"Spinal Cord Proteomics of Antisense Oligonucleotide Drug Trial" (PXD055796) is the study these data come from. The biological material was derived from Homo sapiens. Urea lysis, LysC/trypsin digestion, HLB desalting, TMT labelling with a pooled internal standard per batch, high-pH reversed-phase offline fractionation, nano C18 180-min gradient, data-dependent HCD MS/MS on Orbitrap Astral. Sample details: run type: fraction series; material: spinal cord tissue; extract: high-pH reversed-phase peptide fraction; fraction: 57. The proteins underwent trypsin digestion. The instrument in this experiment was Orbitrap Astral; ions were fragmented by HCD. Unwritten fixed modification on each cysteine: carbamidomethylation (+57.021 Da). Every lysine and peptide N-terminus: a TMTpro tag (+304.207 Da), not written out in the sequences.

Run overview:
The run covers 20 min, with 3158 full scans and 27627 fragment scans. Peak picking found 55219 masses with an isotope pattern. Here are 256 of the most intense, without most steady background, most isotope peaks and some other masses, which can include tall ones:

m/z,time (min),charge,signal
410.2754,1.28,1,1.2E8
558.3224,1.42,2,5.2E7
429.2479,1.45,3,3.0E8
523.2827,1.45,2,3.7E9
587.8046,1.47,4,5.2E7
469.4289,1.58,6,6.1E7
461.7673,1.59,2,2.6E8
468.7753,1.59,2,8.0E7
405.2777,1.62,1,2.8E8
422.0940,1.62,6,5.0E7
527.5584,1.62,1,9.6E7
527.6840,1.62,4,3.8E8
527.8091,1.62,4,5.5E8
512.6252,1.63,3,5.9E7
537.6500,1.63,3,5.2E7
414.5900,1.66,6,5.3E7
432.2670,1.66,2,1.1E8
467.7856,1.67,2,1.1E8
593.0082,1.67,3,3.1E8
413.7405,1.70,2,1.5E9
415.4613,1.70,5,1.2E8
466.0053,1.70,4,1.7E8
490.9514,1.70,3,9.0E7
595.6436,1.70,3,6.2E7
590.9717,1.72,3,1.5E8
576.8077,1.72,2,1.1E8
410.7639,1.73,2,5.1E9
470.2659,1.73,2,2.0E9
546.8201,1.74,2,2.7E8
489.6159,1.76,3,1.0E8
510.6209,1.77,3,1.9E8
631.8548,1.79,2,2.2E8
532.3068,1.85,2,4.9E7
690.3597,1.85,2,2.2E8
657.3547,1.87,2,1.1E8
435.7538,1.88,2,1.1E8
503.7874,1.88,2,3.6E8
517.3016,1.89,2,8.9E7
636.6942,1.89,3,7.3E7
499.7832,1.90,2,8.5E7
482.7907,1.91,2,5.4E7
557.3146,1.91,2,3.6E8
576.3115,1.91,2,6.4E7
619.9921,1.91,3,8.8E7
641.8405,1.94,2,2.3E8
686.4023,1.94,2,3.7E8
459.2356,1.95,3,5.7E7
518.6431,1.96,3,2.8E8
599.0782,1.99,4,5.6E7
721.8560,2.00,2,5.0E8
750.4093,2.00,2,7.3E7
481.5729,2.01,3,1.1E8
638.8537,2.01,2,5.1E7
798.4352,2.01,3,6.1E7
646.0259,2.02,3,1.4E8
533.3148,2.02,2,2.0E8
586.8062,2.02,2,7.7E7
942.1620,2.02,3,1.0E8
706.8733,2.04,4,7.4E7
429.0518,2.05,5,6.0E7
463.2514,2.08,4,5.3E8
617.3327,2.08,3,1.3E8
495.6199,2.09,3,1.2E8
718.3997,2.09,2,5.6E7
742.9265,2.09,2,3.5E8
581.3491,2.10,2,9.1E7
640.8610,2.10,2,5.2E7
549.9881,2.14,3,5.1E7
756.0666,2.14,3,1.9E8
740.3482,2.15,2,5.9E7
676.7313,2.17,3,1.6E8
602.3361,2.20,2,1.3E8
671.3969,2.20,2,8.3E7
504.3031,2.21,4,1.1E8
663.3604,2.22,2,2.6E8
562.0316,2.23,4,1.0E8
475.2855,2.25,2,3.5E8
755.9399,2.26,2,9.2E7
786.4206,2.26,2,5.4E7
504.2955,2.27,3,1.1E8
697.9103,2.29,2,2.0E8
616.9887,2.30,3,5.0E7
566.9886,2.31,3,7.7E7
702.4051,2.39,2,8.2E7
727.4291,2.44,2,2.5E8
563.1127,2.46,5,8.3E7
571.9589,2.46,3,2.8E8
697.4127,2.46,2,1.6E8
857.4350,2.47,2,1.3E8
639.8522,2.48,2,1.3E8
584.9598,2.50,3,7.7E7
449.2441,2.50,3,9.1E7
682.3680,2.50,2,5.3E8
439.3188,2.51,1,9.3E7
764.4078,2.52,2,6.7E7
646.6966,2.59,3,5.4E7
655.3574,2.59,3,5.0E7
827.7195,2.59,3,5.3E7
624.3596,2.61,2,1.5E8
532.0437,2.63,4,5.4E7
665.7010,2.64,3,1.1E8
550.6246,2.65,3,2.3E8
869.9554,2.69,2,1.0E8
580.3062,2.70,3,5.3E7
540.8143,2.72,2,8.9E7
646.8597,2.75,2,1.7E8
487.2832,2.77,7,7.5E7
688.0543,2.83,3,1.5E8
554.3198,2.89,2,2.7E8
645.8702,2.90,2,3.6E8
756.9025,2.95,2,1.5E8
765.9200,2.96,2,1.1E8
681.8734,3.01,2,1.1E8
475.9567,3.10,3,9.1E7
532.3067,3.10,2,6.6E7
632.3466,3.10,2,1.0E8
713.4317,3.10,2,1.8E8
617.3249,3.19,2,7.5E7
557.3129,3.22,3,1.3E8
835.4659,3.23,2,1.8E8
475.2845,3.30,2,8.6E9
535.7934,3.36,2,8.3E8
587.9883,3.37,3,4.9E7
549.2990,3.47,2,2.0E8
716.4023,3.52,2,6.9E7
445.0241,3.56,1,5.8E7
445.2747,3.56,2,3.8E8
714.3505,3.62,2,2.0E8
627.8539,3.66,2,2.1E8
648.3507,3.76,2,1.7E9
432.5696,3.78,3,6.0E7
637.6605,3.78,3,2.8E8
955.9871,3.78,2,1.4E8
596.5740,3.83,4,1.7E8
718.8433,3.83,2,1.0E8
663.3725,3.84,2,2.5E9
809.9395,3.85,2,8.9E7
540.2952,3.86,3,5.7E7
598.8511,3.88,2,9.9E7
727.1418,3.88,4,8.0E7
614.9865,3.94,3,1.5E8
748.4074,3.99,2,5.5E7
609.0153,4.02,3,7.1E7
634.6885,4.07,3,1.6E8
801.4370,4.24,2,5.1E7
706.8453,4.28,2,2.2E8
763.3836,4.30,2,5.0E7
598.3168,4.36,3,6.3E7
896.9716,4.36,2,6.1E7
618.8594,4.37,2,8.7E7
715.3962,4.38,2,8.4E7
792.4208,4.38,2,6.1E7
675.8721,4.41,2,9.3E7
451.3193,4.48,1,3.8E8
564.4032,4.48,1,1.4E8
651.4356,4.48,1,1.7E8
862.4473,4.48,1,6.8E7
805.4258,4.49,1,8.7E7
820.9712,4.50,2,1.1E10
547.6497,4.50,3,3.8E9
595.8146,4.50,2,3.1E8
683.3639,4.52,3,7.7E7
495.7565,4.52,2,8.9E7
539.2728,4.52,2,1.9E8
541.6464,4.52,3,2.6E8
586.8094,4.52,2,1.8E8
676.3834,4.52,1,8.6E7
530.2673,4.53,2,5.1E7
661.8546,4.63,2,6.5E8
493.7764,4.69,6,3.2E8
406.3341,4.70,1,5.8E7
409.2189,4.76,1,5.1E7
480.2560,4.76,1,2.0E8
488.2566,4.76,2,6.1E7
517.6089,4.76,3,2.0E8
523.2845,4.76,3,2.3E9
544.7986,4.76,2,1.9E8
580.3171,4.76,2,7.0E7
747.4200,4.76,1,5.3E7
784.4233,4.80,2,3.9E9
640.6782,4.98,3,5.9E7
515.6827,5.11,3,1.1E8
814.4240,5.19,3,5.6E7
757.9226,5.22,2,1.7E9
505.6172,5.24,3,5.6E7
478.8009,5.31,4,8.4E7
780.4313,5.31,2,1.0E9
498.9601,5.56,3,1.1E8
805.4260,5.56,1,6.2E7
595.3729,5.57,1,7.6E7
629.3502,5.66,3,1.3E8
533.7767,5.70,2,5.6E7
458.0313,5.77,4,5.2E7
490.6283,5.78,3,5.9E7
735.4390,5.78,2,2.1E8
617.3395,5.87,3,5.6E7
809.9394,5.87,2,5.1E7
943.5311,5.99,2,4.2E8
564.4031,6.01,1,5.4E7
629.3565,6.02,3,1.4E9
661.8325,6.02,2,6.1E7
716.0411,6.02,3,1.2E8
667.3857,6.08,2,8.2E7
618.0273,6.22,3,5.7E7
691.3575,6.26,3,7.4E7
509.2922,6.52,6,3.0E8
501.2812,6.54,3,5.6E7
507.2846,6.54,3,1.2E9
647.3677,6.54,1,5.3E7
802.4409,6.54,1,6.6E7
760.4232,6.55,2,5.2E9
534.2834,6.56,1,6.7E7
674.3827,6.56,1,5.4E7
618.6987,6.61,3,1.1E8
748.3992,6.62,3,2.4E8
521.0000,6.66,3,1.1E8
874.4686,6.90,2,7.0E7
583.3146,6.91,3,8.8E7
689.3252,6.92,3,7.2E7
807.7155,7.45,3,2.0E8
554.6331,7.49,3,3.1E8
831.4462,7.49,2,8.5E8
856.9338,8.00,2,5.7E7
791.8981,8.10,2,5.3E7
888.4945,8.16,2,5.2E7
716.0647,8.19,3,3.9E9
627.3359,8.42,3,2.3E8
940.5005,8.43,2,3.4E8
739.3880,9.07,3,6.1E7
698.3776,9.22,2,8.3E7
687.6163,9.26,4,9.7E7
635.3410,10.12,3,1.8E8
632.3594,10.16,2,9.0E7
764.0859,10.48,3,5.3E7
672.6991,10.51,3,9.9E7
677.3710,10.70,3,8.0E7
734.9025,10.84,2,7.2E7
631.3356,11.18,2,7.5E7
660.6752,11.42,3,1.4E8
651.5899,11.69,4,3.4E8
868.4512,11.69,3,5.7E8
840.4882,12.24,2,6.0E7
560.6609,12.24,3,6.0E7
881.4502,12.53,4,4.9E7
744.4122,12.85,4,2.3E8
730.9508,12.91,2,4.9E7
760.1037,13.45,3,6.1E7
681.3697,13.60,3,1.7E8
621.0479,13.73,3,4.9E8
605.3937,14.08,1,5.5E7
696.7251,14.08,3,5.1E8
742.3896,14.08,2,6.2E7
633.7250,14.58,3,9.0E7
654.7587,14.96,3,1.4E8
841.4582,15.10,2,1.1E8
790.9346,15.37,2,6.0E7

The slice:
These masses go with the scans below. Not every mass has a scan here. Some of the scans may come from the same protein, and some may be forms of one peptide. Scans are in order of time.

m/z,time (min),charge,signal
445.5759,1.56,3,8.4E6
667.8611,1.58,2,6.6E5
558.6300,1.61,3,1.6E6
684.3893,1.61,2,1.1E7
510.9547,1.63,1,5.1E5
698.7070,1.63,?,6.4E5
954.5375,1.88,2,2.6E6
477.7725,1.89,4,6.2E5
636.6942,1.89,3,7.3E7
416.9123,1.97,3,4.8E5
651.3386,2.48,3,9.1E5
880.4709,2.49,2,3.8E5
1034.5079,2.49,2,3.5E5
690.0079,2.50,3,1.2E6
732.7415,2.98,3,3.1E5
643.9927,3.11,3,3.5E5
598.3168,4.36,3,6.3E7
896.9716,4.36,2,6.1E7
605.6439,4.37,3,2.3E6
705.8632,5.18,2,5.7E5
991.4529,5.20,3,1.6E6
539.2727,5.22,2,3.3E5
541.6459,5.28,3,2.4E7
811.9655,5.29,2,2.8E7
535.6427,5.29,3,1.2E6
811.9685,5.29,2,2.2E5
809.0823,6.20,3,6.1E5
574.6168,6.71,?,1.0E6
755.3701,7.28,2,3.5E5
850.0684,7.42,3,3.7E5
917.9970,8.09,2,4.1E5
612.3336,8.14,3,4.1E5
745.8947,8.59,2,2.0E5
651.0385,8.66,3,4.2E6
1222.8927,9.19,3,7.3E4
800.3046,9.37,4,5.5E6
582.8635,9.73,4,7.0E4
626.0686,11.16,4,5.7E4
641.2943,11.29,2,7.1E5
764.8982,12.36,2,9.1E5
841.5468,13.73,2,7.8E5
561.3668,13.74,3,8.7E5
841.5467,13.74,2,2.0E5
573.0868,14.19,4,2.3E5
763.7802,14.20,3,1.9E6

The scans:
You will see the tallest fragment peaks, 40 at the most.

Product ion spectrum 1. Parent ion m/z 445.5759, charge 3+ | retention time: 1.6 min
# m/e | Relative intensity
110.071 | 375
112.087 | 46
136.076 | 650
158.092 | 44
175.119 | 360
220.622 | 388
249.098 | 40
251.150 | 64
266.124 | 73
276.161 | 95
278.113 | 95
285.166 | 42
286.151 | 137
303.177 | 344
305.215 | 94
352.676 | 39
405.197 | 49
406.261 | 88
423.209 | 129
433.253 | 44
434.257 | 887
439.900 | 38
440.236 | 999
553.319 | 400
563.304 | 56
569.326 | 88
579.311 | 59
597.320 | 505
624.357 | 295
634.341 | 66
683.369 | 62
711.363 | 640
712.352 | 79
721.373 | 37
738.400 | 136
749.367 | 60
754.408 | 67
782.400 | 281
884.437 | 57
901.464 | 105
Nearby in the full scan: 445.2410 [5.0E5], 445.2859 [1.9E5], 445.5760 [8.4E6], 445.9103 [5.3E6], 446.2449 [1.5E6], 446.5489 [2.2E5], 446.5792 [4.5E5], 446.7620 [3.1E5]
Peptide call: EYNALHQR
How sure: 0.99
Runners-up: none
Source protein: C-Jun-amino-terminal kinase-interacting protein 3 (MAPK8IP3, Q9UPT6) (or a close relative)
Fragment annotation:
175.119: y1
303.177: y2
440.236: y3
220.622: y3²⁺
553.319: y4
624.357: y5
738.400: y6
901.464: y7
434.257: b1
597.320: b2
711.363: b3
782.400: b4
158.092: y1-NH3
285.166: y2-H2O
286.151: y2-NH3
423.209: y3-NH3
721.373: y6-NH3
884.437: y7-NH3
579.311: b2-H2O
406.261: a1
569.326: a2
683.369: a3
754.408: a4
439.900: p-NH3³⁺
251.150: int(LH)
266.124: int(HQ)
278.113: int(YN)
110.071: imm(H)
112.087: imm(R-NH3)
136.076: imm(Y)
305.215: cleaved tag

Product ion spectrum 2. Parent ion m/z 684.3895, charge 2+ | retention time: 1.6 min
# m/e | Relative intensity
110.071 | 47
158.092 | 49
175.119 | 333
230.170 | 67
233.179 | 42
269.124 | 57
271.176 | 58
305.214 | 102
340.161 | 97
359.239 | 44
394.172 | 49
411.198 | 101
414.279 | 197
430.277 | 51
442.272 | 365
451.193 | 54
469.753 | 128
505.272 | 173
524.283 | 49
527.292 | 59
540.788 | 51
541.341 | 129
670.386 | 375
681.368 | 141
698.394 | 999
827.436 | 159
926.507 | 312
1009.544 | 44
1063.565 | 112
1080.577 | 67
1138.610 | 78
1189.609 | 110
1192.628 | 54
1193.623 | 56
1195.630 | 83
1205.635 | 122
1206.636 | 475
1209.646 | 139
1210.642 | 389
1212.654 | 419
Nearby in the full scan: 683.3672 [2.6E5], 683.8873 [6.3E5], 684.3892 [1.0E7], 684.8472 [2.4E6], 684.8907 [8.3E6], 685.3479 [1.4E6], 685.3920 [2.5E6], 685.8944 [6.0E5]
Peptide call: HVEPGNAAIR
How sure: 0.99
Runners-up: none
Source protein: Hydroxyacylglutathione hydrolase, mitochondrial (HAGH, Q16775)
Fragment annotation:
175.119: y1
359.239: y3
430.277: y4
698.394: y7
827.436: y8
926.507: y9
442.272: b1
541.341: b2
670.386: b3
469.753: b6²⁺
1009.544: b7
505.272: b7²⁺
1080.577: b8
540.788: b8²⁺
158.092: y1-NH3
271.176: y2-NH3
527.292: y5-NH3
681.368: y7-NH3
414.279: a1
269.124: int(PGN)
340.161: int(PGNA)
411.198: int(PGNAA)
524.283: int(PGNAAI)
110.071: imm(H)
305.214: cleaved tag

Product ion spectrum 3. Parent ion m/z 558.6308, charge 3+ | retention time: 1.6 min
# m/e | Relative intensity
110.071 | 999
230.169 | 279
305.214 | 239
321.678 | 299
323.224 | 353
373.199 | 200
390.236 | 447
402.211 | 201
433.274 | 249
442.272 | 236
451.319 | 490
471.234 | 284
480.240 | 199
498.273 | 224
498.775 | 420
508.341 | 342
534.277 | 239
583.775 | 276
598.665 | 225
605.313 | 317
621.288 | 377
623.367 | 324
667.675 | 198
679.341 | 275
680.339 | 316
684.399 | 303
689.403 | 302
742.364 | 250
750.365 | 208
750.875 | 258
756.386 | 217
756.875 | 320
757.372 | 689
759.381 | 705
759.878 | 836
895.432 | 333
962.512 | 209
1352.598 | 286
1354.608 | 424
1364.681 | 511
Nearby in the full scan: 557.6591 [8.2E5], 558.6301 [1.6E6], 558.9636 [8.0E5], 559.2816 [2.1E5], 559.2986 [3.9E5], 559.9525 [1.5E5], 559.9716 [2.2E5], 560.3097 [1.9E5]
Peptide call: QMDTN[Deamidated]RDGK
How sure: 0.98
Runners-up: none
Source protein: Neurocalcin-delta (NCALD, P61601)
Fragment annotation:
451.319: y1
508.341: y2
623.367: y3
390.236: y4²⁺
498.273: y6²⁺
433.274: b1
679.341: b3
583.775: b7²⁺
305.214: cleaved tag

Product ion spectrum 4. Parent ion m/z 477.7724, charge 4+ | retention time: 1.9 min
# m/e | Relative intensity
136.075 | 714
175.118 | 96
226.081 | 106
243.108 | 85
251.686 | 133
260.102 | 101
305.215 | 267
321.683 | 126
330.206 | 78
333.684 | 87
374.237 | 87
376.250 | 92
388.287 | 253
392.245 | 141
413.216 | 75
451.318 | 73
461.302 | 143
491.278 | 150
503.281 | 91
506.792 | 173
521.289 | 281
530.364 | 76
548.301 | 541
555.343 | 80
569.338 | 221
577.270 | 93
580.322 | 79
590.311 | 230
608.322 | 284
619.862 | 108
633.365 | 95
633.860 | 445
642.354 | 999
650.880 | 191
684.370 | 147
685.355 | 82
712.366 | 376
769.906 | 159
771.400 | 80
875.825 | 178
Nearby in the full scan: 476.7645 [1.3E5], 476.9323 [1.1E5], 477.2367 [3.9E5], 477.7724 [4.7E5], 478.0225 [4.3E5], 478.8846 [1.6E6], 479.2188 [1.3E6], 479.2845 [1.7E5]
Peptide call: SESPKEPEQLR
How sure: 0.99
Runners-up: none
Source protein: Heterogeneous nuclear ribonucleoprotein A1 (HNRNPA1, P09651) (or a close relative)
Fragment annotation:
175.118: y1
642.354: y5
321.683: y5²⁺
771.400: y6
650.880: y8²⁺
392.245: b1
521.289: b2
608.322: b3
569.338: b5²⁺
633.860: b6²⁺
503.281: b2-H2O
590.311: b3-H2O
580.322: a3
530.364: int(PK)
305.215: cleaved tag

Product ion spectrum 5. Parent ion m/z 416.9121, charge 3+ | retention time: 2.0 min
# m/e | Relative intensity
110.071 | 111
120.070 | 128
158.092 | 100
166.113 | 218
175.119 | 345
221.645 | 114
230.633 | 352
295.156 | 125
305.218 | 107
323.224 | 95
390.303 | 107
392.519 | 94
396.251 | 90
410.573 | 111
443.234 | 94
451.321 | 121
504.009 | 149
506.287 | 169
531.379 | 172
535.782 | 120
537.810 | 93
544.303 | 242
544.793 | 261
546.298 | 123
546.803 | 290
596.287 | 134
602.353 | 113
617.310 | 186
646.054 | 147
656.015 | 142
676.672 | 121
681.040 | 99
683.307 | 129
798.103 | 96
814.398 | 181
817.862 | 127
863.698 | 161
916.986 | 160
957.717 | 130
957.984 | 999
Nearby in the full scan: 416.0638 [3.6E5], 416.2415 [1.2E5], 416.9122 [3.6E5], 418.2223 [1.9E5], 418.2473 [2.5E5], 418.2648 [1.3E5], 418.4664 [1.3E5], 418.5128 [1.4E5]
Peptide call: LLEEERR
How sure: 0.85
Runners-up: none
Source protein: Protein PRRC2B (PRRC2B, Q5JSZ5) (or a close relative)
Fragment annotation:
175.119: y1
166.113: y2²⁺
230.633: y3²⁺
295.156: y4²⁺
531.379: b2
537.810: b6²⁺
158.092: y1-NH3
443.234: y3-NH3
814.398: y6-NH3
390.303: a1

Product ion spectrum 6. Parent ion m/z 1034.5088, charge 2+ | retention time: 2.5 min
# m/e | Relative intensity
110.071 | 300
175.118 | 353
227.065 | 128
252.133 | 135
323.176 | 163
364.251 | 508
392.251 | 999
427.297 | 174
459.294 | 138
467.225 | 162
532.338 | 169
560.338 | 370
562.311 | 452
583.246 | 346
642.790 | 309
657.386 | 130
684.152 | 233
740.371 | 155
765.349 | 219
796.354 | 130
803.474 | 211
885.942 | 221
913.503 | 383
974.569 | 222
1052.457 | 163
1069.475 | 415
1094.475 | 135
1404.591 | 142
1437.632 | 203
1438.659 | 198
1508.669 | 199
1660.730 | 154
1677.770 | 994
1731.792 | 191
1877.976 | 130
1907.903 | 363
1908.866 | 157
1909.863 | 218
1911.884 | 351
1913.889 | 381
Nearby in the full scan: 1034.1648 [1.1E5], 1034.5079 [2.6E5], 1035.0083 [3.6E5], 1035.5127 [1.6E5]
Peptide call: SPAAPGQSPTGSVCYER
How sure: 0.90
Runners-up: none
Source protein: Cold shock domain-containing protein E1 (CSDE1, O75534)
Fragment annotation:
175.118: y1
467.225: y3
1437.632: y13
1508.669: y14
392.251: b1
560.338: b3
913.503: b7
364.251: a1
532.338: a3

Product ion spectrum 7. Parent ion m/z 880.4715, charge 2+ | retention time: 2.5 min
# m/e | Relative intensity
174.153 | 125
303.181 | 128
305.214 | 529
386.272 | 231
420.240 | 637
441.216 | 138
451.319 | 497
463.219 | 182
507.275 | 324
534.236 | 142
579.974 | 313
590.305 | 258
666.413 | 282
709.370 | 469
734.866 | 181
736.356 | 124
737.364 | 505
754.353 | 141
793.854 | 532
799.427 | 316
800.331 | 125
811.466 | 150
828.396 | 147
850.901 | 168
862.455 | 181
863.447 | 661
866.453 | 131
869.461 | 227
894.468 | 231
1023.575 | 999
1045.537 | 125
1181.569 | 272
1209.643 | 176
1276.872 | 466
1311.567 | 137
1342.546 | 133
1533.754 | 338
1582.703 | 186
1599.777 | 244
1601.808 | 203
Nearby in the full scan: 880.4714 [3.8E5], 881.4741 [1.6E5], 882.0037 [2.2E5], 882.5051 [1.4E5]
Peptide call: DSTEPPYSQK
How sure: 0.99
Runners-up: none
Source protein: Elongation factor 1-alpha 1 (EEF1A1, P68104) (or a close relative)
Fragment annotation:
451.319: y1
666.413: y3
1023.575: y6
420.240: b1
507.275: b2
737.364: b4
1181.569: b8
811.466: y4-H2O
590.305: b3-H2O
709.370: a4
305.214: cleaved tag

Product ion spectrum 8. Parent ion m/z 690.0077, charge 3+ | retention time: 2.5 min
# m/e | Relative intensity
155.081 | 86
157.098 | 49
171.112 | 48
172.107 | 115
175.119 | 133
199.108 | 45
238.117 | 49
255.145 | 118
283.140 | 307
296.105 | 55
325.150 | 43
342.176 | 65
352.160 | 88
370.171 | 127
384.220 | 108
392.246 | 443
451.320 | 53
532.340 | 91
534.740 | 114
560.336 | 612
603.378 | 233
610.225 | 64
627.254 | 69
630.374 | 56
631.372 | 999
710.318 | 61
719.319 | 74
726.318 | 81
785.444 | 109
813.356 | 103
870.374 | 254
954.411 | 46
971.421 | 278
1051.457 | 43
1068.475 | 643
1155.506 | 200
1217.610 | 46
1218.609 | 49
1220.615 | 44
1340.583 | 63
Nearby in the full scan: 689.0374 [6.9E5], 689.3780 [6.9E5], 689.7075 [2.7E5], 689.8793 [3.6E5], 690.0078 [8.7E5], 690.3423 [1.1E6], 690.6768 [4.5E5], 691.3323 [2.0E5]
The same neutral mass as scan 6, in a different charge state and at about the same time. Shared peaks include that scan's b1, b3 and y1.
Peptide call: SPAAPGQSPTGSVCYER
How sure: 0.99
Runners-up: none
Source protein: Cold shock domain-containing protein E1 (CSDE1, O75534)
Fragment annotation:
175.119: y1
627.254: y4
726.318: y5
813.356: y6
870.374: y7
971.421: y8
1068.475: y9
534.740: y9²⁺
1155.506: y10
1340.583: y12
719.319: y13²⁺
392.246: b1
560.336: b3
631.372: b4
785.444: b6
610.225: y4-NH3
1051.457: y9-NH3
710.318: y13-H2O²⁺
532.340: a3
603.378: a4
155.081: int(PG)
171.112: int(PT-CO)
199.108: int(PT)
283.140: int(PGQ)
370.171: int(PGQS)

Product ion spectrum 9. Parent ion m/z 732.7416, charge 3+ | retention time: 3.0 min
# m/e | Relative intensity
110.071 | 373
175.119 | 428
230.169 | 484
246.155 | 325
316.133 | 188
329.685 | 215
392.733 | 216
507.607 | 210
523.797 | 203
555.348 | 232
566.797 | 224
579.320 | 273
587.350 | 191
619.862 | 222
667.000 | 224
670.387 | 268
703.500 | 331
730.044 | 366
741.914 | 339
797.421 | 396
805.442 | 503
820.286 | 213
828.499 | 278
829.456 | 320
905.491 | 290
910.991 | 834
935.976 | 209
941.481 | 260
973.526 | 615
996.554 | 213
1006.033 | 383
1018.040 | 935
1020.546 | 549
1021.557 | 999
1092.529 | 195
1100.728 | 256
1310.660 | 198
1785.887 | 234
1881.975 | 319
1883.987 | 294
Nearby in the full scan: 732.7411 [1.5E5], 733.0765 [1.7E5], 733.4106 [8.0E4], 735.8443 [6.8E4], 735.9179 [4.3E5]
Peptide call: GKSEVEENGAVEIAR
How sure: 0.90
Runners-up: none
Source protein: cAMP-dependent protein kinase type II-beta regulatory subunit (PRKAR2B, P31323)
Fragment annotation:
175.119: y1
246.155: y2
587.350: y5
829.456: y8
555.348: b5²⁺
619.862: b6²⁺
805.442: b10²⁺
941.481: y9-NH3
910.991: b12-NH3²⁺

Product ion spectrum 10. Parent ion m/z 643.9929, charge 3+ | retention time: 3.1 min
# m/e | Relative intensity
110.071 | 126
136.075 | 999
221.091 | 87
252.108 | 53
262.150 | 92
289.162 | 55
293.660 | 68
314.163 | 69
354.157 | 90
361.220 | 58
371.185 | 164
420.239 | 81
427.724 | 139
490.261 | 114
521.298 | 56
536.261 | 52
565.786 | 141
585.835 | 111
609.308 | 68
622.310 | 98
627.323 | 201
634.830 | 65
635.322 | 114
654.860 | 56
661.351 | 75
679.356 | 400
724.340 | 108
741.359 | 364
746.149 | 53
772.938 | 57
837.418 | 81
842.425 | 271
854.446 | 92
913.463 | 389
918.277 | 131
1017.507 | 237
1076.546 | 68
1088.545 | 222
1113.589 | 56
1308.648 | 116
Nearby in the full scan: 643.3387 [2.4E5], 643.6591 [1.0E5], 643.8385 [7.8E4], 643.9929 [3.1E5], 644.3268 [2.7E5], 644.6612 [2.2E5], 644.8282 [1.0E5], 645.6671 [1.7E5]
Peptide call: DTTGYAYLNHEVSR
How sure: 0.99
Runners-up: none
Source protein: Unconventional myosin-Ia (MYO1A, Q9UBC5)
Fragment annotation:
262.150: y2
361.220: y3
490.261: y4
627.323: y5
314.163: y5²⁺
741.359: y6
371.185: y6²⁺
854.446: y7
427.724: y7²⁺
1017.507: y8
1088.545: y9
1308.648: y11
420.239: b1
521.298: b2
679.356: b4
842.425: b5
913.463: b6
609.308: y5-H2O
724.340: y6-NH3
837.418: y7-NH3
536.261: y9-NH3²⁺
661.351: b4-H2O
221.091: int(GY)
252.108: int(NH)
110.071: imm(H)
136.075: imm(Y)

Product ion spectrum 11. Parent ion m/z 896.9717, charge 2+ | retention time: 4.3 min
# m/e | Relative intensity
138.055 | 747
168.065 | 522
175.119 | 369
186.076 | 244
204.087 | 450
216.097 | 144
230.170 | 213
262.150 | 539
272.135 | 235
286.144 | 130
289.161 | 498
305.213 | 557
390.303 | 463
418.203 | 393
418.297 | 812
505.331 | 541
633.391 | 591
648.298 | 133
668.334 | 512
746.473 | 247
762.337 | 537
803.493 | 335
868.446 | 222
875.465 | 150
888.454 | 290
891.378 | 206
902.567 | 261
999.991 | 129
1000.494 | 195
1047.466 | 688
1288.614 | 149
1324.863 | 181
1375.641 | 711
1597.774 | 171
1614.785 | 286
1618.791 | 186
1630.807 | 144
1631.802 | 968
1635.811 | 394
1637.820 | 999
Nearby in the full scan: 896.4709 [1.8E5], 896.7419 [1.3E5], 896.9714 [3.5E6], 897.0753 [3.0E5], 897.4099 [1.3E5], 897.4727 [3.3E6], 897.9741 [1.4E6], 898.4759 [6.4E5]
Peptide call: LSQIGVENTEENR
How sure: 0.99
Runners-up: none
Source protein: Fructose-bisphosphate aldolase C (ALDOC, P09972)
Fragment annotation:
175.119: y1
289.161: y2
418.203: y3
648.298: y5
762.337: y6
891.378: y7
1047.466: y9
1288.614: y11
1375.641: y12
418.297: b1
505.331: b2
633.391: b3
746.473: b4
803.493: b5
902.567: b6
272.135: y2-NH3
390.303: a1
888.454: p-NH3²⁺
216.097: int(SQ)
305.213: cleaved tag

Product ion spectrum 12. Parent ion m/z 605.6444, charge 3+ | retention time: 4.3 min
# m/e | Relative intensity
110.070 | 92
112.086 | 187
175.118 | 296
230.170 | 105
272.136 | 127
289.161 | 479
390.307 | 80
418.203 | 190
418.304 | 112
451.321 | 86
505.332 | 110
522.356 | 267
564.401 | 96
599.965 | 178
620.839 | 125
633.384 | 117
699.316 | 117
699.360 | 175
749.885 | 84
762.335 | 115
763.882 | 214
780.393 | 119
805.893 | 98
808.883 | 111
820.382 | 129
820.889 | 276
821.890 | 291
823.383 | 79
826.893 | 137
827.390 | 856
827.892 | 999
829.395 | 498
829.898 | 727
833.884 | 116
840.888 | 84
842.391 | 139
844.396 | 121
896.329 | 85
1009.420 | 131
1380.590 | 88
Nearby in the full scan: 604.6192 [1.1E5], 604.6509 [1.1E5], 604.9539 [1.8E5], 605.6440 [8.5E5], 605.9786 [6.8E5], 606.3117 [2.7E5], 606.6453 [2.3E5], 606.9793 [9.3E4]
Compared with scan 11, this peptide measures about 21.98 Da heavier. Shared peaks include scan 11's b1, b2, b3, y1, y2, y3 and y6.
Peptide call: LSQIGVENTEENR and a sodium ion in place of a proton (+21.982 Da), position not fixed by the fragments
How sure: 0.90
Runners-up: none
Source protein: Fructose-bisphosphate aldolase C (ALDOC, P09972)
Fragment annotation:
175.118: y1
289.161: y2
418.203: y3
762.335: y6
699.316: y12²⁺
418.304: b1
505.332: b2
633.384: b3
272.136: y2-NH3
896.329: y7-NH3
1380.590: y12-NH3
390.307: a1
599.965: p-NH3³⁺
112.086: imm(R-NH3)

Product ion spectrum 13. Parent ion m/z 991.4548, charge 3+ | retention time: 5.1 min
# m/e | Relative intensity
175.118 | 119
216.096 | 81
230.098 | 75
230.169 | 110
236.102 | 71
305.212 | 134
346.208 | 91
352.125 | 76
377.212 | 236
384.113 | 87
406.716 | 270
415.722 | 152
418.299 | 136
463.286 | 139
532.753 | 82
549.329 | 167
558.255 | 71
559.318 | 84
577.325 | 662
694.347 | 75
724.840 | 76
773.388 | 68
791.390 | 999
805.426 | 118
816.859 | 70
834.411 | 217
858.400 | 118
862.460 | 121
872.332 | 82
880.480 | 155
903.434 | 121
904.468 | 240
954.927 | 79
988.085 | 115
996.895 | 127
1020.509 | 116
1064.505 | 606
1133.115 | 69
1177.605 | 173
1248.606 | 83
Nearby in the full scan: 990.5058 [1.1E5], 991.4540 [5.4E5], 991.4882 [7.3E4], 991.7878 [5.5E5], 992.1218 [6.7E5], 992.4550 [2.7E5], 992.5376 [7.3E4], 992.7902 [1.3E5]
Peptide call: GTNPCSVNNGDCSQLCLPTSETTR
How sure: 0.99
Runners-up: none
Source protein: Prolow-density lipoprotein receptor-related protein 1 (LRP1, Q07954)
Fragment annotation:
175.118: y1
377.212: y3
694.347: y6
791.390: y7
904.468: y8
1064.505: y9
532.753: y9²⁺
1177.605: y10
463.286: b2
577.325: b3
834.411: b5
1020.509: b7
1248.606: b9
773.388: y7-H2O
559.318: b3-H2O
903.434: b6-H2O
549.329: a3
216.096: int(TN)
305.212: cleaved tag

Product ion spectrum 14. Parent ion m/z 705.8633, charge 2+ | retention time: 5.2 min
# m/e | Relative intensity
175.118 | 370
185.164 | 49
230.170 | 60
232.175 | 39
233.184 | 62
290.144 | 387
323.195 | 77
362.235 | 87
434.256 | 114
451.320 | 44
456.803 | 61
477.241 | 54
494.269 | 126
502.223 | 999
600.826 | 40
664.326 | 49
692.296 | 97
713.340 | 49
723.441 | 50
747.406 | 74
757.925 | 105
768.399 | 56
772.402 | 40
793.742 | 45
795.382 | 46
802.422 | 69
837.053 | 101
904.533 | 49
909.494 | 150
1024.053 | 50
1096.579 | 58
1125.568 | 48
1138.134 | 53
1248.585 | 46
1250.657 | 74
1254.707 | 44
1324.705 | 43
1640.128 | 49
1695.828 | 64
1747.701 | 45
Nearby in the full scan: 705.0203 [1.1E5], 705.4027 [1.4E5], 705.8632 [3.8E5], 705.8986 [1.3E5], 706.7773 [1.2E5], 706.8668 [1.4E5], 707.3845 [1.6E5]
Peptide call: GFTIADPDDR
How sure: 0.99
Runners-up: none
Source protein: RNA-binding protein RO60 (RO60, P10155)
Fragment annotation:
175.118: y1
290.144: y2
502.223: y4
362.235: b1
909.494: b6

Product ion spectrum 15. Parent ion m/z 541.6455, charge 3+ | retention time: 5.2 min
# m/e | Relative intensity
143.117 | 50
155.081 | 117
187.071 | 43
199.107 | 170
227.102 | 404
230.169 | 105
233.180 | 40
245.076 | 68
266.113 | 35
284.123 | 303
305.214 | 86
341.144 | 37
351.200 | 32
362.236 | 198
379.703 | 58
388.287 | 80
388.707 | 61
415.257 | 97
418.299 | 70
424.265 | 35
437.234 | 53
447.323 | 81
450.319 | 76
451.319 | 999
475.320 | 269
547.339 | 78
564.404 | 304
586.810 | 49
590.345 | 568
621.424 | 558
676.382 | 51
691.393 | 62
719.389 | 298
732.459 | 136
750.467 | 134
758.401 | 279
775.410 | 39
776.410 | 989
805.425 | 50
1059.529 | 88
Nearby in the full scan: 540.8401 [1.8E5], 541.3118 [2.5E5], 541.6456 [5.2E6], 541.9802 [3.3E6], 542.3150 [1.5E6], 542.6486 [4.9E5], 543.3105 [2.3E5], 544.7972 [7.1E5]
Peptide call: GIDEGPEGLK
How sure: 0.99
Runners-up: none
Source protein: Glycerol-3-phosphate dehydrogenase 1-like protein (GPD1L, Q8N335)
Fragment annotation:
451.319: y1
564.404: y2
621.424: y3
750.467: y4
424.265: y5²⁺
362.236: b1
475.320: b2
590.345: b3
719.389: b4
776.410: b5
1059.529: b8
732.459: y4-H2O
415.257: y5-H2O²⁺
758.401: b5-H2O
447.323: a2
691.393: a4
155.081: int(GP)
187.071: int(EG)
199.107: int(PE-CO)
227.102: int(PE)
245.076: int(DE)
266.113: int(EGP-H2O)
284.123: int(EGP)
341.144: int(GPEG)
305.214: cleaved tag

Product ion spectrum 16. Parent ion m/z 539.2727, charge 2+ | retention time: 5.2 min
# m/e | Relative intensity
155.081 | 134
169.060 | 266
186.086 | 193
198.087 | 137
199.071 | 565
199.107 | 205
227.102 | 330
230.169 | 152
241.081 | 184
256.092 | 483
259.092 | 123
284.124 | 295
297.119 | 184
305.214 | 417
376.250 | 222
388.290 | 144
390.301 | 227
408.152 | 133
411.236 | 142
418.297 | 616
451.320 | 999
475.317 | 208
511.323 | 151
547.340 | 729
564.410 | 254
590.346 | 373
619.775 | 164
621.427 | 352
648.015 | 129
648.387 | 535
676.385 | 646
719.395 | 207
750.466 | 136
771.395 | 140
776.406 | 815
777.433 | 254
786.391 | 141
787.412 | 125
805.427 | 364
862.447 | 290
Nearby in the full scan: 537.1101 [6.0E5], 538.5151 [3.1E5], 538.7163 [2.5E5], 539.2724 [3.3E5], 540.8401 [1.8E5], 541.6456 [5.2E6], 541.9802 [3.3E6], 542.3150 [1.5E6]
Compared with scan 15, this peptide measures about 545.38 Da lighter. Recurring here: that scan's b2, b3, b4 and b5.
Peptide call: GIDEGPEG
How sure: 0.95
Runners-up: none
Source protein: Glycerol-3-phosphate dehydrogenase 1-like protein (GPD1L, Q8N335)
Fragment annotation:
475.317: b2
590.346: b3
719.395: b4
776.406: b5
284.124: y3-H2O
305.214: cleaved tag

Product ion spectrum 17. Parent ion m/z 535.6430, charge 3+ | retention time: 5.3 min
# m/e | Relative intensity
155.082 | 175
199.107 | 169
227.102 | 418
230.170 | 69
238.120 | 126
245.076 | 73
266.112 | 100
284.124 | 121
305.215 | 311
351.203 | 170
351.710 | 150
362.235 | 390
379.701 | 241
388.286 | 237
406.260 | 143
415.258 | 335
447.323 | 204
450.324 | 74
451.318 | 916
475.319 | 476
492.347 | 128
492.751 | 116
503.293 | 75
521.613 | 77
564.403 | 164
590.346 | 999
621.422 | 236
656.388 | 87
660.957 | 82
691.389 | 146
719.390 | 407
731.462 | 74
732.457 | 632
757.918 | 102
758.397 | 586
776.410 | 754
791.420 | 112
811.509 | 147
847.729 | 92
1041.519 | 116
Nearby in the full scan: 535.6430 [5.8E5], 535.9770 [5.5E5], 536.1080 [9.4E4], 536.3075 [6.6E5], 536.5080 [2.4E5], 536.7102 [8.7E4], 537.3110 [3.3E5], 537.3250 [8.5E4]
Compared with scan 15, this peptide measures about 18.01 Da lighter. The peaks in common include scan 15's b1, b2, b3, b4, b5, y1, y2 and y3. Moved by the same mass, divided by the ion's charge: that scan's b8 to 1041.519, y4 to 732.457, y5²⁺ to 415.258.
Peptide call: GIDEGPE[Dehydrated]GLK
How sure: 0.90
Runners-up: none
Source protein: Glycerol-3-phosphate dehydrogenase 1-like protein (GPD1L, Q8N335)
Fragment annotation:
451.318: y1
564.403: y2
621.422: y3
732.457: y4
415.258: y5²⁺
362.235: b1
475.319: b2
590.346: b3
719.390: b4
776.410: b5
1041.519: b8
758.397: b5-H2O
447.323: a2
691.389: a4
155.082: int(GP)
245.076: int(DE)
266.112: int(GPE[Dehydrated])
284.124: int(EGP)
305.215: cleaved tag

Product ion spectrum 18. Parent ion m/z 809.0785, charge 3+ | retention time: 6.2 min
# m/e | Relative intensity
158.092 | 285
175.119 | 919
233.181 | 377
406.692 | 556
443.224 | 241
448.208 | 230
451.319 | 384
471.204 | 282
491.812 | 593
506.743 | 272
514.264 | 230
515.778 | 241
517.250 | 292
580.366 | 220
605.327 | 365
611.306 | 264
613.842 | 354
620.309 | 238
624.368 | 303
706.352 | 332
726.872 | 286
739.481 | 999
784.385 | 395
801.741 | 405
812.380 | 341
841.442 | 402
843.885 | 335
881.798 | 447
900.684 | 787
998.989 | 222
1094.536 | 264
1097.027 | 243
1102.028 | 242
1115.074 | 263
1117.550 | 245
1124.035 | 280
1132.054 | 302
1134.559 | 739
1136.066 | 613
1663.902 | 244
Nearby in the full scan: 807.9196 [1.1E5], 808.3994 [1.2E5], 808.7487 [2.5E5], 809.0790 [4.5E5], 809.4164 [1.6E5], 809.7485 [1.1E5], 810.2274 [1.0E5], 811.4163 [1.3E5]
Peptide call: TAFSEN[Deamidated]EDDESRPAVALIR
How sure: 0.55
Runners-up: none
Source protein: E3 ubiquitin-protein ligase HECTD1 (HECTD1, Q9ULT8), if the peptide is right
Fragment annotation:
175.119: y1
739.481: y7
491.812: y9²⁺
613.842: y11²⁺
624.368: b3
843.885: b12²⁺
158.092: y1-NH3
605.327: y11-NH3²⁺
726.872: y13-H2O²⁺
784.385: y14-H2O²⁺
1117.550: b18-NH3²⁺

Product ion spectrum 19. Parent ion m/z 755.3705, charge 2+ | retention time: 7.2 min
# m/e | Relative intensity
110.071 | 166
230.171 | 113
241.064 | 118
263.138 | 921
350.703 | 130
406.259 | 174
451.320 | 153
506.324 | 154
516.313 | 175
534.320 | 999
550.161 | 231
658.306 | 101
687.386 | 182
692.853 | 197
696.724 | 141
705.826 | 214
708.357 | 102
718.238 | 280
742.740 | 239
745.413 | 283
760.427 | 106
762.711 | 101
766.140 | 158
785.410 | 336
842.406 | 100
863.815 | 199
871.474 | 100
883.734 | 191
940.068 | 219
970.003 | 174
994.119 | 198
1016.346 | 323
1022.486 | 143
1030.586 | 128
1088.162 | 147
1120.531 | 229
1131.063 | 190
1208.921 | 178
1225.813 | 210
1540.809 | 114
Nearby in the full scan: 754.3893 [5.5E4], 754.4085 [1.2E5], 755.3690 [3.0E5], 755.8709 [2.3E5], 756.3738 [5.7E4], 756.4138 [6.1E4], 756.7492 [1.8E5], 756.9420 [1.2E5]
Peptide call: TQPNLDNCPF
How sure: 0.65
Runners-up: none
Source protein: Cystatin-C (CST3, P01034), if the peptide is right
Fragment annotation:
263.138: y2
406.259: b1
534.320: b2
745.413: b4
516.313: b2-H2O
506.324: a2

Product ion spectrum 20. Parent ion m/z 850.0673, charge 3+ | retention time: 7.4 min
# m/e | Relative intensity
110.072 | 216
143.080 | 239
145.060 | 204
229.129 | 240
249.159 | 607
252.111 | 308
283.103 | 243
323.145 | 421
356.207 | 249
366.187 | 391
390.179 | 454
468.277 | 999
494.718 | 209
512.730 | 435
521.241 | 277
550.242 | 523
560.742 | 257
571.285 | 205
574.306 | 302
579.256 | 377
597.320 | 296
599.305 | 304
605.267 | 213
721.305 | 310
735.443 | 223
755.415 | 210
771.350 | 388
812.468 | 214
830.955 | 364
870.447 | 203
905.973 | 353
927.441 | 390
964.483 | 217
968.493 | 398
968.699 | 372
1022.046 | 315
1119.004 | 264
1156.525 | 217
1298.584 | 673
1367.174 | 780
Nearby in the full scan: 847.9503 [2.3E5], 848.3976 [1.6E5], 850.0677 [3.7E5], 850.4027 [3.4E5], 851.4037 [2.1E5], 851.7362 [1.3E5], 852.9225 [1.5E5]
Peptide call: YEGSGEDGGAAAQSLYIANHAY
How sure: 0.90
Runners-up: none
Source protein: Fructose-bisphosphate aldolase C (ALDOC, P09972)
Fragment annotation:
390.179: y3
964.483: y8
468.277: b1
597.320: b2
927.441: b6
1156.525: b9
1298.584: b11
323.145: int(ANH)
110.072: imm(H)

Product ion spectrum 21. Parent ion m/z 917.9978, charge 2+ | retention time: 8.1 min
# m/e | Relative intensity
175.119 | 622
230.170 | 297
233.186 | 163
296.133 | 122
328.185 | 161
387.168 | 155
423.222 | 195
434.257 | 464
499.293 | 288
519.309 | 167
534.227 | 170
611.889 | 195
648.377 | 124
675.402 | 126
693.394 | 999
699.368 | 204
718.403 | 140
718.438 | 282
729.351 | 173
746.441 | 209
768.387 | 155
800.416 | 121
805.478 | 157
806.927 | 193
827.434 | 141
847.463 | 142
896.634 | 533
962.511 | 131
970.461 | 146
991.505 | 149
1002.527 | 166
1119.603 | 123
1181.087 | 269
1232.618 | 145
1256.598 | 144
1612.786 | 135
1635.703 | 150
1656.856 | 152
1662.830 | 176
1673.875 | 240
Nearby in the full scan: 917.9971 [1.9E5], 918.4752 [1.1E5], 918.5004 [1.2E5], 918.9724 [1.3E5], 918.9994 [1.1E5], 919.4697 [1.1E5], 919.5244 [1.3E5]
Peptide call: ELQASPPDLYIER
How sure: 0.99
Runners-up: none
Source protein: CDK2-associated and cullin domain-containing protein 1 (CACUL1, Q86Y37)
Fragment annotation:
175.119: y1
693.394: y5
1002.527: y8
434.257: b1
675.402: b3
746.441: b4
423.222: int(PPDL)
699.368: int(PPDLYI)

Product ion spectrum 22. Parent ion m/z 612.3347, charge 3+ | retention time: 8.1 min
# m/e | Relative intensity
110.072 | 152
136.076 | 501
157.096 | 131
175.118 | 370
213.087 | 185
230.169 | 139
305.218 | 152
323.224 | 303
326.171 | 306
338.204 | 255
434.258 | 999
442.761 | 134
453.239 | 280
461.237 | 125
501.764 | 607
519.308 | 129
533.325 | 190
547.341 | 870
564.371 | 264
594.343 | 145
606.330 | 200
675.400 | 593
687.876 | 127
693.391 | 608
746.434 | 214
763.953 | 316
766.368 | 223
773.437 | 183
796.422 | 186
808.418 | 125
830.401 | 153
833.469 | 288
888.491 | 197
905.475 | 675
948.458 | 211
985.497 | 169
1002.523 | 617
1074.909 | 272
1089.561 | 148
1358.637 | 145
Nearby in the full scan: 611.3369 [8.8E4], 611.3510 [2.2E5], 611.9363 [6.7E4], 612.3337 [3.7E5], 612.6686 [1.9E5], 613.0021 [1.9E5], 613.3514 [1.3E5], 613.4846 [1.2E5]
Same neutral mass as scan 21, at another charge and at about the same time. Recurring here: that scan's b1, b3, b4, y1, y5 and y8.
Peptide call: ELQASPPDLYIER
How sure: 0.99
Runners-up: none
Source protein: CDK2-associated and cullin domain-containing protein 1 (CACUL1, Q86Y37)
Fragment annotation:
175.118: y1
693.391: y5
808.418: y6
905.475: y7
453.239: y7²⁺
1002.523: y8
501.764: y8²⁺
1089.561: y9
434.258: b1
547.341: b2
675.400: b3
746.434: b4
833.469: b5
985.497: y8-NH3
606.330: p-H2O³⁺
213.087: int(PD)
326.171: int(PDL)
136.076: imm(Y)

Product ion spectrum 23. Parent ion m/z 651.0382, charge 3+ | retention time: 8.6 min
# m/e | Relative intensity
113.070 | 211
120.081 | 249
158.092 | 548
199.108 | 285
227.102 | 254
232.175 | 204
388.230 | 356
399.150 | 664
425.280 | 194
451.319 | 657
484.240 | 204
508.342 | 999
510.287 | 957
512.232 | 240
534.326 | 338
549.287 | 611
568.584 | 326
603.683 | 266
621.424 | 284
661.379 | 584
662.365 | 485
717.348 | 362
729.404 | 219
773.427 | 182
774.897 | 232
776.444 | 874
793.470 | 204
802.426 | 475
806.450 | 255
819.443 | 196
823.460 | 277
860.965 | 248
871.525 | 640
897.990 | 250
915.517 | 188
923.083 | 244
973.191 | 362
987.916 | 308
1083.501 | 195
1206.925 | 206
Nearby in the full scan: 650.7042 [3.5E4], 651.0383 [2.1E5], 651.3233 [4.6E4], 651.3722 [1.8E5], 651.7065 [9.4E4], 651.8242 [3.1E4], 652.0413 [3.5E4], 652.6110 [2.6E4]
Peptide call: unidentified

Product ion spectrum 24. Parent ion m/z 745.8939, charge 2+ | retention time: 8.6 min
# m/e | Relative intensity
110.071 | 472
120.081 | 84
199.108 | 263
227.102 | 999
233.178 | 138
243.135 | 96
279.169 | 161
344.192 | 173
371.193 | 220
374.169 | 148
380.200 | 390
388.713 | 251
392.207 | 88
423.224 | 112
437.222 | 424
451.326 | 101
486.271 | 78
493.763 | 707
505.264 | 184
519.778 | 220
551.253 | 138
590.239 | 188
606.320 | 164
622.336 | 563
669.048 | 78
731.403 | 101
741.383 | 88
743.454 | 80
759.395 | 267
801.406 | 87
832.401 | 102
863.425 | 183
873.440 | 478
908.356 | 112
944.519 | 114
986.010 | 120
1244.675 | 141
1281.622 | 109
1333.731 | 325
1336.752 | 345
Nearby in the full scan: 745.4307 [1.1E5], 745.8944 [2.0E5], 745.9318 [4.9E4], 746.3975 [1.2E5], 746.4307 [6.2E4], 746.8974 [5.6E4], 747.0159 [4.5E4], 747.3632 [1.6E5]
Peptide call: DTTHNLPEFI
How sure: 0.98
Runners-up: none
Source protein: Plexin-B2 (PLXNB2, O15031)
Fragment annotation:
279.169: y2
505.264: y4
622.336: b3
759.395: b4
873.440: b5
437.222: b5²⁺
493.763: b6²⁺
741.383: b4-H2O
731.403: a4
374.169: int(PEF)
110.071: imm(H)
120.081: imm(F)

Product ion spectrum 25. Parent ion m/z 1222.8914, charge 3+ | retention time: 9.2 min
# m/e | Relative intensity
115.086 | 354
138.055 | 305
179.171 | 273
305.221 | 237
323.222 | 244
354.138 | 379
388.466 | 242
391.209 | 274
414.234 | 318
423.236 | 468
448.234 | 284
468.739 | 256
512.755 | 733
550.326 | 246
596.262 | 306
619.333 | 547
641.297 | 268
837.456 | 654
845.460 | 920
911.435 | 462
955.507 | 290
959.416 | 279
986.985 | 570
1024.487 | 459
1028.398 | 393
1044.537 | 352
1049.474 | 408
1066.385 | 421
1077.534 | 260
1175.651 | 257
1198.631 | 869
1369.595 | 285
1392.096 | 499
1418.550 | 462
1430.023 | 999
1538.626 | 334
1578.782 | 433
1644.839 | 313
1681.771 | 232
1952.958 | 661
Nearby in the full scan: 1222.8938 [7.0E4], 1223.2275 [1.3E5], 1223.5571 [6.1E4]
Peptide call: AQDEFECANGECINFSLTCDGVPHCK
How sure: 0.60
Runners-up: none
Source protein: Prolow-density lipoprotein receptor-related protein 1 (LRP1, Q07954), if the peptide is right
Fragment annotation:
845.460: y4
423.236: y4²⁺
619.333: b3
1024.487: b6
1369.595: b9
911.435: y13-NH3²⁺
1538.626: b11-NH3
391.209: int(GVPH)

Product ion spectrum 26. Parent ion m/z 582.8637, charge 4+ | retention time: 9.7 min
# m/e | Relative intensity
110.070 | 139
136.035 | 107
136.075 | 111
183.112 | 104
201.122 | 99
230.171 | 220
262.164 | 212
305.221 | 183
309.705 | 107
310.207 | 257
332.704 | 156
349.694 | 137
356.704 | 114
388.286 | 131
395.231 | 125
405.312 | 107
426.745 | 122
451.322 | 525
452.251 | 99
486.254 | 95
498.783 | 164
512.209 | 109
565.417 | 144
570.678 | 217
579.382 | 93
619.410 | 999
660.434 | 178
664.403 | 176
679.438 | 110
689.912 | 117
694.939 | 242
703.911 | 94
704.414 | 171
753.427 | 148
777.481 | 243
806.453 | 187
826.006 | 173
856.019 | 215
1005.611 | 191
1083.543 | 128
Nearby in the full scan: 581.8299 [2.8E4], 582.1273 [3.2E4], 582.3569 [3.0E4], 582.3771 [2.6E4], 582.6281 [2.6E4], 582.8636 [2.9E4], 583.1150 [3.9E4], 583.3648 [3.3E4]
Peptide call: M[Oxidation]VILLCNLKPAK
How sure: 0.90
Runners-up: none
Source protein: Aminoacyl tRNA synthase complex-interacting multifunctional protein 1 (AIMP1, Q12904)
Fragment annotation:
451.322: y1
619.410: y3
310.207: y3²⁺
452.251: b1
664.403: b3
777.481: b4
660.434: int(NLK)

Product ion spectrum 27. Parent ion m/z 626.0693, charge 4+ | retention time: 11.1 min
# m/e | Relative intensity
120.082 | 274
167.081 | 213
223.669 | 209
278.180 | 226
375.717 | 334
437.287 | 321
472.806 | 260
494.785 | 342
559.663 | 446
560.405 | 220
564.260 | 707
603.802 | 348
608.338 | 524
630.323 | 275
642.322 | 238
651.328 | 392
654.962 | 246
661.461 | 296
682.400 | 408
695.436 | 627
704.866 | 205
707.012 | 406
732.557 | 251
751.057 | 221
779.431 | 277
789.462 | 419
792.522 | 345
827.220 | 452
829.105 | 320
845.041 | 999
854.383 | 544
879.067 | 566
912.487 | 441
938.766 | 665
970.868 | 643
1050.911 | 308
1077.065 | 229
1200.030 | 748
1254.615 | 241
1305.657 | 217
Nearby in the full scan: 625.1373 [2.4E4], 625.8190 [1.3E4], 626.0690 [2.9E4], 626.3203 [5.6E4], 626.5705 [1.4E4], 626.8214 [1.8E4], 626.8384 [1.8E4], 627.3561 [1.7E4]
Peptide call: EEILECQVMWEPDSK
How sure: 0.60
Runners-up: none
Source protein: Acetoacetyl-CoA synthetase (AACS, Q86V21), if the peptide is right
Fragment annotation:
375.717: y4²⁺
789.462: b4
1305.657: b8

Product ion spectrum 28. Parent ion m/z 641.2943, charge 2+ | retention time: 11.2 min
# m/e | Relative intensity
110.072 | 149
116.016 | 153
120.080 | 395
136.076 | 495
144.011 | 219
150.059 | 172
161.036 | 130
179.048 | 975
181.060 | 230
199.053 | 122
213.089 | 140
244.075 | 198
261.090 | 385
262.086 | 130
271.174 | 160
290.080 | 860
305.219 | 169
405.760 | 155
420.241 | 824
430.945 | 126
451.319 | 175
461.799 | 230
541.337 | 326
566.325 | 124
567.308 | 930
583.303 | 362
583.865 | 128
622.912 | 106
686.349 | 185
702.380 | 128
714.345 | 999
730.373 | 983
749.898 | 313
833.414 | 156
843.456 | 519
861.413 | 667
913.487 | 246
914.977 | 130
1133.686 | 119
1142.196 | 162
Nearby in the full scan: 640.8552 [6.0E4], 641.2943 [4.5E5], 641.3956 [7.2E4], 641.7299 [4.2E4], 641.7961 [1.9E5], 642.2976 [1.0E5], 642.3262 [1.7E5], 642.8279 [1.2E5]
Peptide call: DYMFLEC
How sure: 0.95
Runners-up: none
Source protein: Serine/threonine-protein phosphatase 2A activator (PTPA, Q15257)
Fragment annotation:
179.048: y1
420.241: b1
583.303: b2
714.345: b3
861.413: b4
161.036: y1-H2O
290.080: y2-H2O
686.349: a3
833.414: a4
120.080: imm(F)
136.076: imm(Y)

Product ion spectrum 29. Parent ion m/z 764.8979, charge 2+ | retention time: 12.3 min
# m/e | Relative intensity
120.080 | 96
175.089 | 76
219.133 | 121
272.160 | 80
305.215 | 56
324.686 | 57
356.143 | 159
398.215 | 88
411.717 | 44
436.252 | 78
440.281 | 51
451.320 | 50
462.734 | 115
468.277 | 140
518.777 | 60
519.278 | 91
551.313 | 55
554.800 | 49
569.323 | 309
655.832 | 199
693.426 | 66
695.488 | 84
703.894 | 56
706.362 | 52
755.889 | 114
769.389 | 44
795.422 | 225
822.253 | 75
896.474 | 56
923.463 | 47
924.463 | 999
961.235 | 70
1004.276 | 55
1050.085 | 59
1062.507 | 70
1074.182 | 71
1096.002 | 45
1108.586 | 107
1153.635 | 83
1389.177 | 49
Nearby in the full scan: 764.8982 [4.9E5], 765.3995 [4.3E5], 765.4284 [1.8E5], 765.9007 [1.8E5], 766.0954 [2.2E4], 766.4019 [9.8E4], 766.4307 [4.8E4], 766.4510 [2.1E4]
Peptide call: YTPEEIAMATV
How sure: 0.99
Runners-up: none
Source protein: Fructose-bisphosphate aldolase C (ALDOC, P09972)
Fragment annotation:
219.133: y2
468.277: b1
569.323: b2
795.422: b4
924.463: b5
1108.586: b7
272.160: y3-H2O
551.313: b2-H2O
440.281: a1
896.474: a5
755.889: p-H2O²⁺
356.143: int(PEE)
305.215: cleaved tag

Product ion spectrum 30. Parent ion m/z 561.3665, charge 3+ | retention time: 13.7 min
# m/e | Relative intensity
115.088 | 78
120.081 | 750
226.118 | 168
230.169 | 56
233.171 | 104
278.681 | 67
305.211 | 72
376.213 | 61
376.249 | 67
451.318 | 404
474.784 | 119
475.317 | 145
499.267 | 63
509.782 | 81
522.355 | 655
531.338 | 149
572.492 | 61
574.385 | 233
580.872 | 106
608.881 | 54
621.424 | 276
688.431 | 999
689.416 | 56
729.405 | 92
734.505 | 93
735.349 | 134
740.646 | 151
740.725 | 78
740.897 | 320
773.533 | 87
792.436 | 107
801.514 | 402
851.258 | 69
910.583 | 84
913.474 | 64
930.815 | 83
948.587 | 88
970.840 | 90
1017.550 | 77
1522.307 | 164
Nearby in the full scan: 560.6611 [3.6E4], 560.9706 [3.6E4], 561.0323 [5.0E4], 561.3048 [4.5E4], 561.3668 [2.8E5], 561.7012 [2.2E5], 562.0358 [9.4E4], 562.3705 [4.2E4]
Peptide call: AVVNIFLVAK
How sure: 0.99
Runners-up: none
Source protein: Vesicular inhibitory amino acid transporter (SLC32A1, Q9H598)
Fragment annotation:
451.318: y1
522.355: y2
621.424: y3
734.505: y4
376.249: b1
475.317: b2
574.385: b3
688.431: b4
801.514: b5
948.587: b6
120.081: imm(F)
305.211: cleaved tag

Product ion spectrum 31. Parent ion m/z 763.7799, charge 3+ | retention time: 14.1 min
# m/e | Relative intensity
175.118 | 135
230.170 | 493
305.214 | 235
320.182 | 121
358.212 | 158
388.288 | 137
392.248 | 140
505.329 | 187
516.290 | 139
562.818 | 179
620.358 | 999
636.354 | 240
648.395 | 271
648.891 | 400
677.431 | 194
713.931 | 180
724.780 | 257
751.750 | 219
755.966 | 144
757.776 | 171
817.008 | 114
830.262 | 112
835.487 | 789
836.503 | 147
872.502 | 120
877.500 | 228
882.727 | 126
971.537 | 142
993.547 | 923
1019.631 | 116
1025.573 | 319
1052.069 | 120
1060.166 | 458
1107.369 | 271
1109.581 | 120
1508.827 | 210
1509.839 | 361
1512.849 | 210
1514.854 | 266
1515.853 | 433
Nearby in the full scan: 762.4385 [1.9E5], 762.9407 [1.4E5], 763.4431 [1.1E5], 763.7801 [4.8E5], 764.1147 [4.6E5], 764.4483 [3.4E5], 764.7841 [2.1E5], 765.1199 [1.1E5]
Peptide call: SLDPFKPFIIFSNR
How sure: 0.90
Runners-up: none
Source protein: Prolow-density lipoprotein receptor-related protein 1 (LRP1, Q07954)
Fragment annotation:
175.118: y1
993.547: y8
835.487: y11²⁺
392.248: b1
505.329: b2
620.358: b3
648.891: b6²⁺
757.776: p-H2O³⁺
358.212: int(PFI)
677.431: int(PFK)
305.214: cleaved tag

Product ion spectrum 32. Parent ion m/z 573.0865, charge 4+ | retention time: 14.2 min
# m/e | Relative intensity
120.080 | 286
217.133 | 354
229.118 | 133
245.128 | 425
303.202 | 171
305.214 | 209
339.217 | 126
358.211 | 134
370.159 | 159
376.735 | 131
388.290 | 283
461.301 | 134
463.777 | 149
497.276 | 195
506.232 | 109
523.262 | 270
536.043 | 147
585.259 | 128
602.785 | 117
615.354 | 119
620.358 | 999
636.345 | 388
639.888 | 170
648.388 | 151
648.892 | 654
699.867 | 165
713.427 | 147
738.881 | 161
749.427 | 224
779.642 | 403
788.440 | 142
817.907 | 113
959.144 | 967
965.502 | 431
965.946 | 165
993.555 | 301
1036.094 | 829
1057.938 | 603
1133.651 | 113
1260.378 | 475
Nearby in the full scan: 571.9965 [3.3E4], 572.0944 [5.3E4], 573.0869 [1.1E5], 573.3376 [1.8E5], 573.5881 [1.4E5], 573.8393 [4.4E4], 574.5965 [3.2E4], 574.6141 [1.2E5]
The same neutral mass as scan 31, at another charge and at about the same time. The peaks in common include that scan's b3, b6²⁺ and y8.
Peptide call: SLDPFKPFIIFSNR
How sure: 0.90
Runners-up: none
Source protein: Prolow-density lipoprotein receptor-related protein 1 (LRP1, Q07954)
Fragment annotation:
523.262: y4
636.345: y5
749.427: y6
993.555: y8
497.276: y8²⁺
713.427: y9²⁺
620.358: b3
648.892: b6²⁺
506.232: y4-NH3
639.888: b6-H2O²⁺
358.211: int(PFI)
120.080: imm(F)
305.214: cleaved tag

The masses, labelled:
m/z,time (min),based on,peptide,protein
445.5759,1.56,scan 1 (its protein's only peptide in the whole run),EYNALHQR,MAPK8IP3 (or a close relative) (rests on one peptide)
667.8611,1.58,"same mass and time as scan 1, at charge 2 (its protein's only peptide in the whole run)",EYNALHQR,MAPK8IP3 (or a close relative) (rests on one peptide)
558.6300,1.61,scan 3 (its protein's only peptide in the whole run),QMDTN[Deamidated]RDGK,NCALD (rests on one peptide)
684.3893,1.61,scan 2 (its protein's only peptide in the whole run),HVEPGNAAIR,HAGH (rests on one peptide)
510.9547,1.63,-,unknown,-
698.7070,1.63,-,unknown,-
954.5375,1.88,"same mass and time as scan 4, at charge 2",SESPKEPEQLR,HNRNPA1 (or a close relative)
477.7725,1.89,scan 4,SESPKEPEQLR,HNRNPA1 (or a close relative)
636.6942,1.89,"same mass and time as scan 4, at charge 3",SESPKEPEQLR,HNRNPA1 (or a close relative)
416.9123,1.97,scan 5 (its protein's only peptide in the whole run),LLEEERR,PRRC2B (or a close relative) (rests on one peptide)
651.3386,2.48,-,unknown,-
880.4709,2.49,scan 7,DSTEPPYSQK,EEF1A1 (or a close relative)
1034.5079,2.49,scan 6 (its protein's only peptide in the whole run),SPAAPGQSPTGSVCYER,CSDE1 (rests on one peptide)
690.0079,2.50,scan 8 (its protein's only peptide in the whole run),SPAAPGQSPTGSVCYER,CSDE1 (rests on one peptide)
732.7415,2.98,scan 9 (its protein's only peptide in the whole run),GKSEVEENGAVEIAR,PRKAR2B (rests on one peptide)
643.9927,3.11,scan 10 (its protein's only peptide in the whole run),DTTGYAYLNHEVSR,MYO1A (rests on one peptide)
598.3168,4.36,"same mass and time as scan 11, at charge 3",LSQIGVENTEENR,ALDOC
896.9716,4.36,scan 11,LSQIGVENTEENR,ALDOC
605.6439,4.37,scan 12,LSQIGVENTEENR with a sodium ion in place of a proton (+21.982 Da); the site is not settled,ALDOC
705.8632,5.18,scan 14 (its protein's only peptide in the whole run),GFTIADPDDR,RO60 (rests on one peptide)
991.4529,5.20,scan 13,GTNPCSVNNGDCSQLCLPTSETTR,LRP1
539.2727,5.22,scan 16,GIDEGPEG,GPD1L
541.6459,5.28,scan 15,GIDEGPEGLK,GPD1L
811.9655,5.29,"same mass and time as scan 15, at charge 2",GIDEGPEGLK,GPD1L
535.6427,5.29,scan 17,GIDEGPE[Dehydrated]GLK,GPD1L
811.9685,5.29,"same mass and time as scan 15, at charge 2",GIDEGPEGLK,GPD1L
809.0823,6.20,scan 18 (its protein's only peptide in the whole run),TAFSEN[Deamidated]EDDESRPAVALIR (uncertain),"HECTD1, if the peptide is right (rests on one peptide)"
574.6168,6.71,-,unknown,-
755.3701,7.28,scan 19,TQPNLDNCPF (uncertain),"CST3, if the peptide is right"
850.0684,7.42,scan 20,YEGSGEDGGAAAQSLYIANHAY,ALDOC
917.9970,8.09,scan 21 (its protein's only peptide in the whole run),ELQASPPDLYIER,CACUL1 (rests on one peptide)
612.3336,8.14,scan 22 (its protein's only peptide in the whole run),ELQASPPDLYIER,CACUL1 (rests on one peptide)
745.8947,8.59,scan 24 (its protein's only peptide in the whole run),DTTHNLPEFI,PLXNB2 (rests on one peptide)
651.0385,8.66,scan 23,unknown,-
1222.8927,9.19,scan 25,AQDEFECANGECINFSLTCDGVPHCK (uncertain),"LRP1, if the peptide is right"
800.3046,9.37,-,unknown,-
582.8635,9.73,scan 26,M[Oxidation]VILLCNLKPAK,AIMP1
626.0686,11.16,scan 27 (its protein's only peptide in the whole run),EEILECQVMWEPDSK (uncertain),"AACS, if the peptide is right (rests on one peptide)"
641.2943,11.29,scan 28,DYMFLEC,PTPA
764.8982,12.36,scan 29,YTPEEIAMATV,ALDOC
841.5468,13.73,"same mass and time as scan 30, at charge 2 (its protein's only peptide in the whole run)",AVVNIFLVAK,SLC32A1 (rests on one peptide)
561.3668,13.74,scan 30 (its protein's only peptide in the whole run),AVVNIFLVAK,SLC32A1 (rests on one peptide)
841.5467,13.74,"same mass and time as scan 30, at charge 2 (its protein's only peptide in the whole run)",AVVNIFLVAK,SLC32A1 (rests on one peptide)
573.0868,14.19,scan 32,SLDPFKPFIIFSNR,LRP1
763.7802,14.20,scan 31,SLDPFKPFIIFSNR,LRP1

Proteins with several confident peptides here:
- Scans 11, 12, 20 and 29: 3 peptides of Fructose-bisphosphate aldolase C (ALDOC, P09972). These scans cover residues 44-56, 244-254 and 343-364 of its 364 residues.
- Scans 13, 31 and 32: 2 peptides of Prolow-density lipoprotein receptor-related protein 1 (LRP1, Q07954). These scans cover residues 1263-1276 and 1846-1869 of its 4544 residues. Scan 25 may belong here too.
- Scans 15, 16 and 17: 2 peptides of Glycerol-3-phosphate dehydrogenase 1-like protein (GPD1L, Q8N335). These scans cover residues 123-132 of its 351 residues.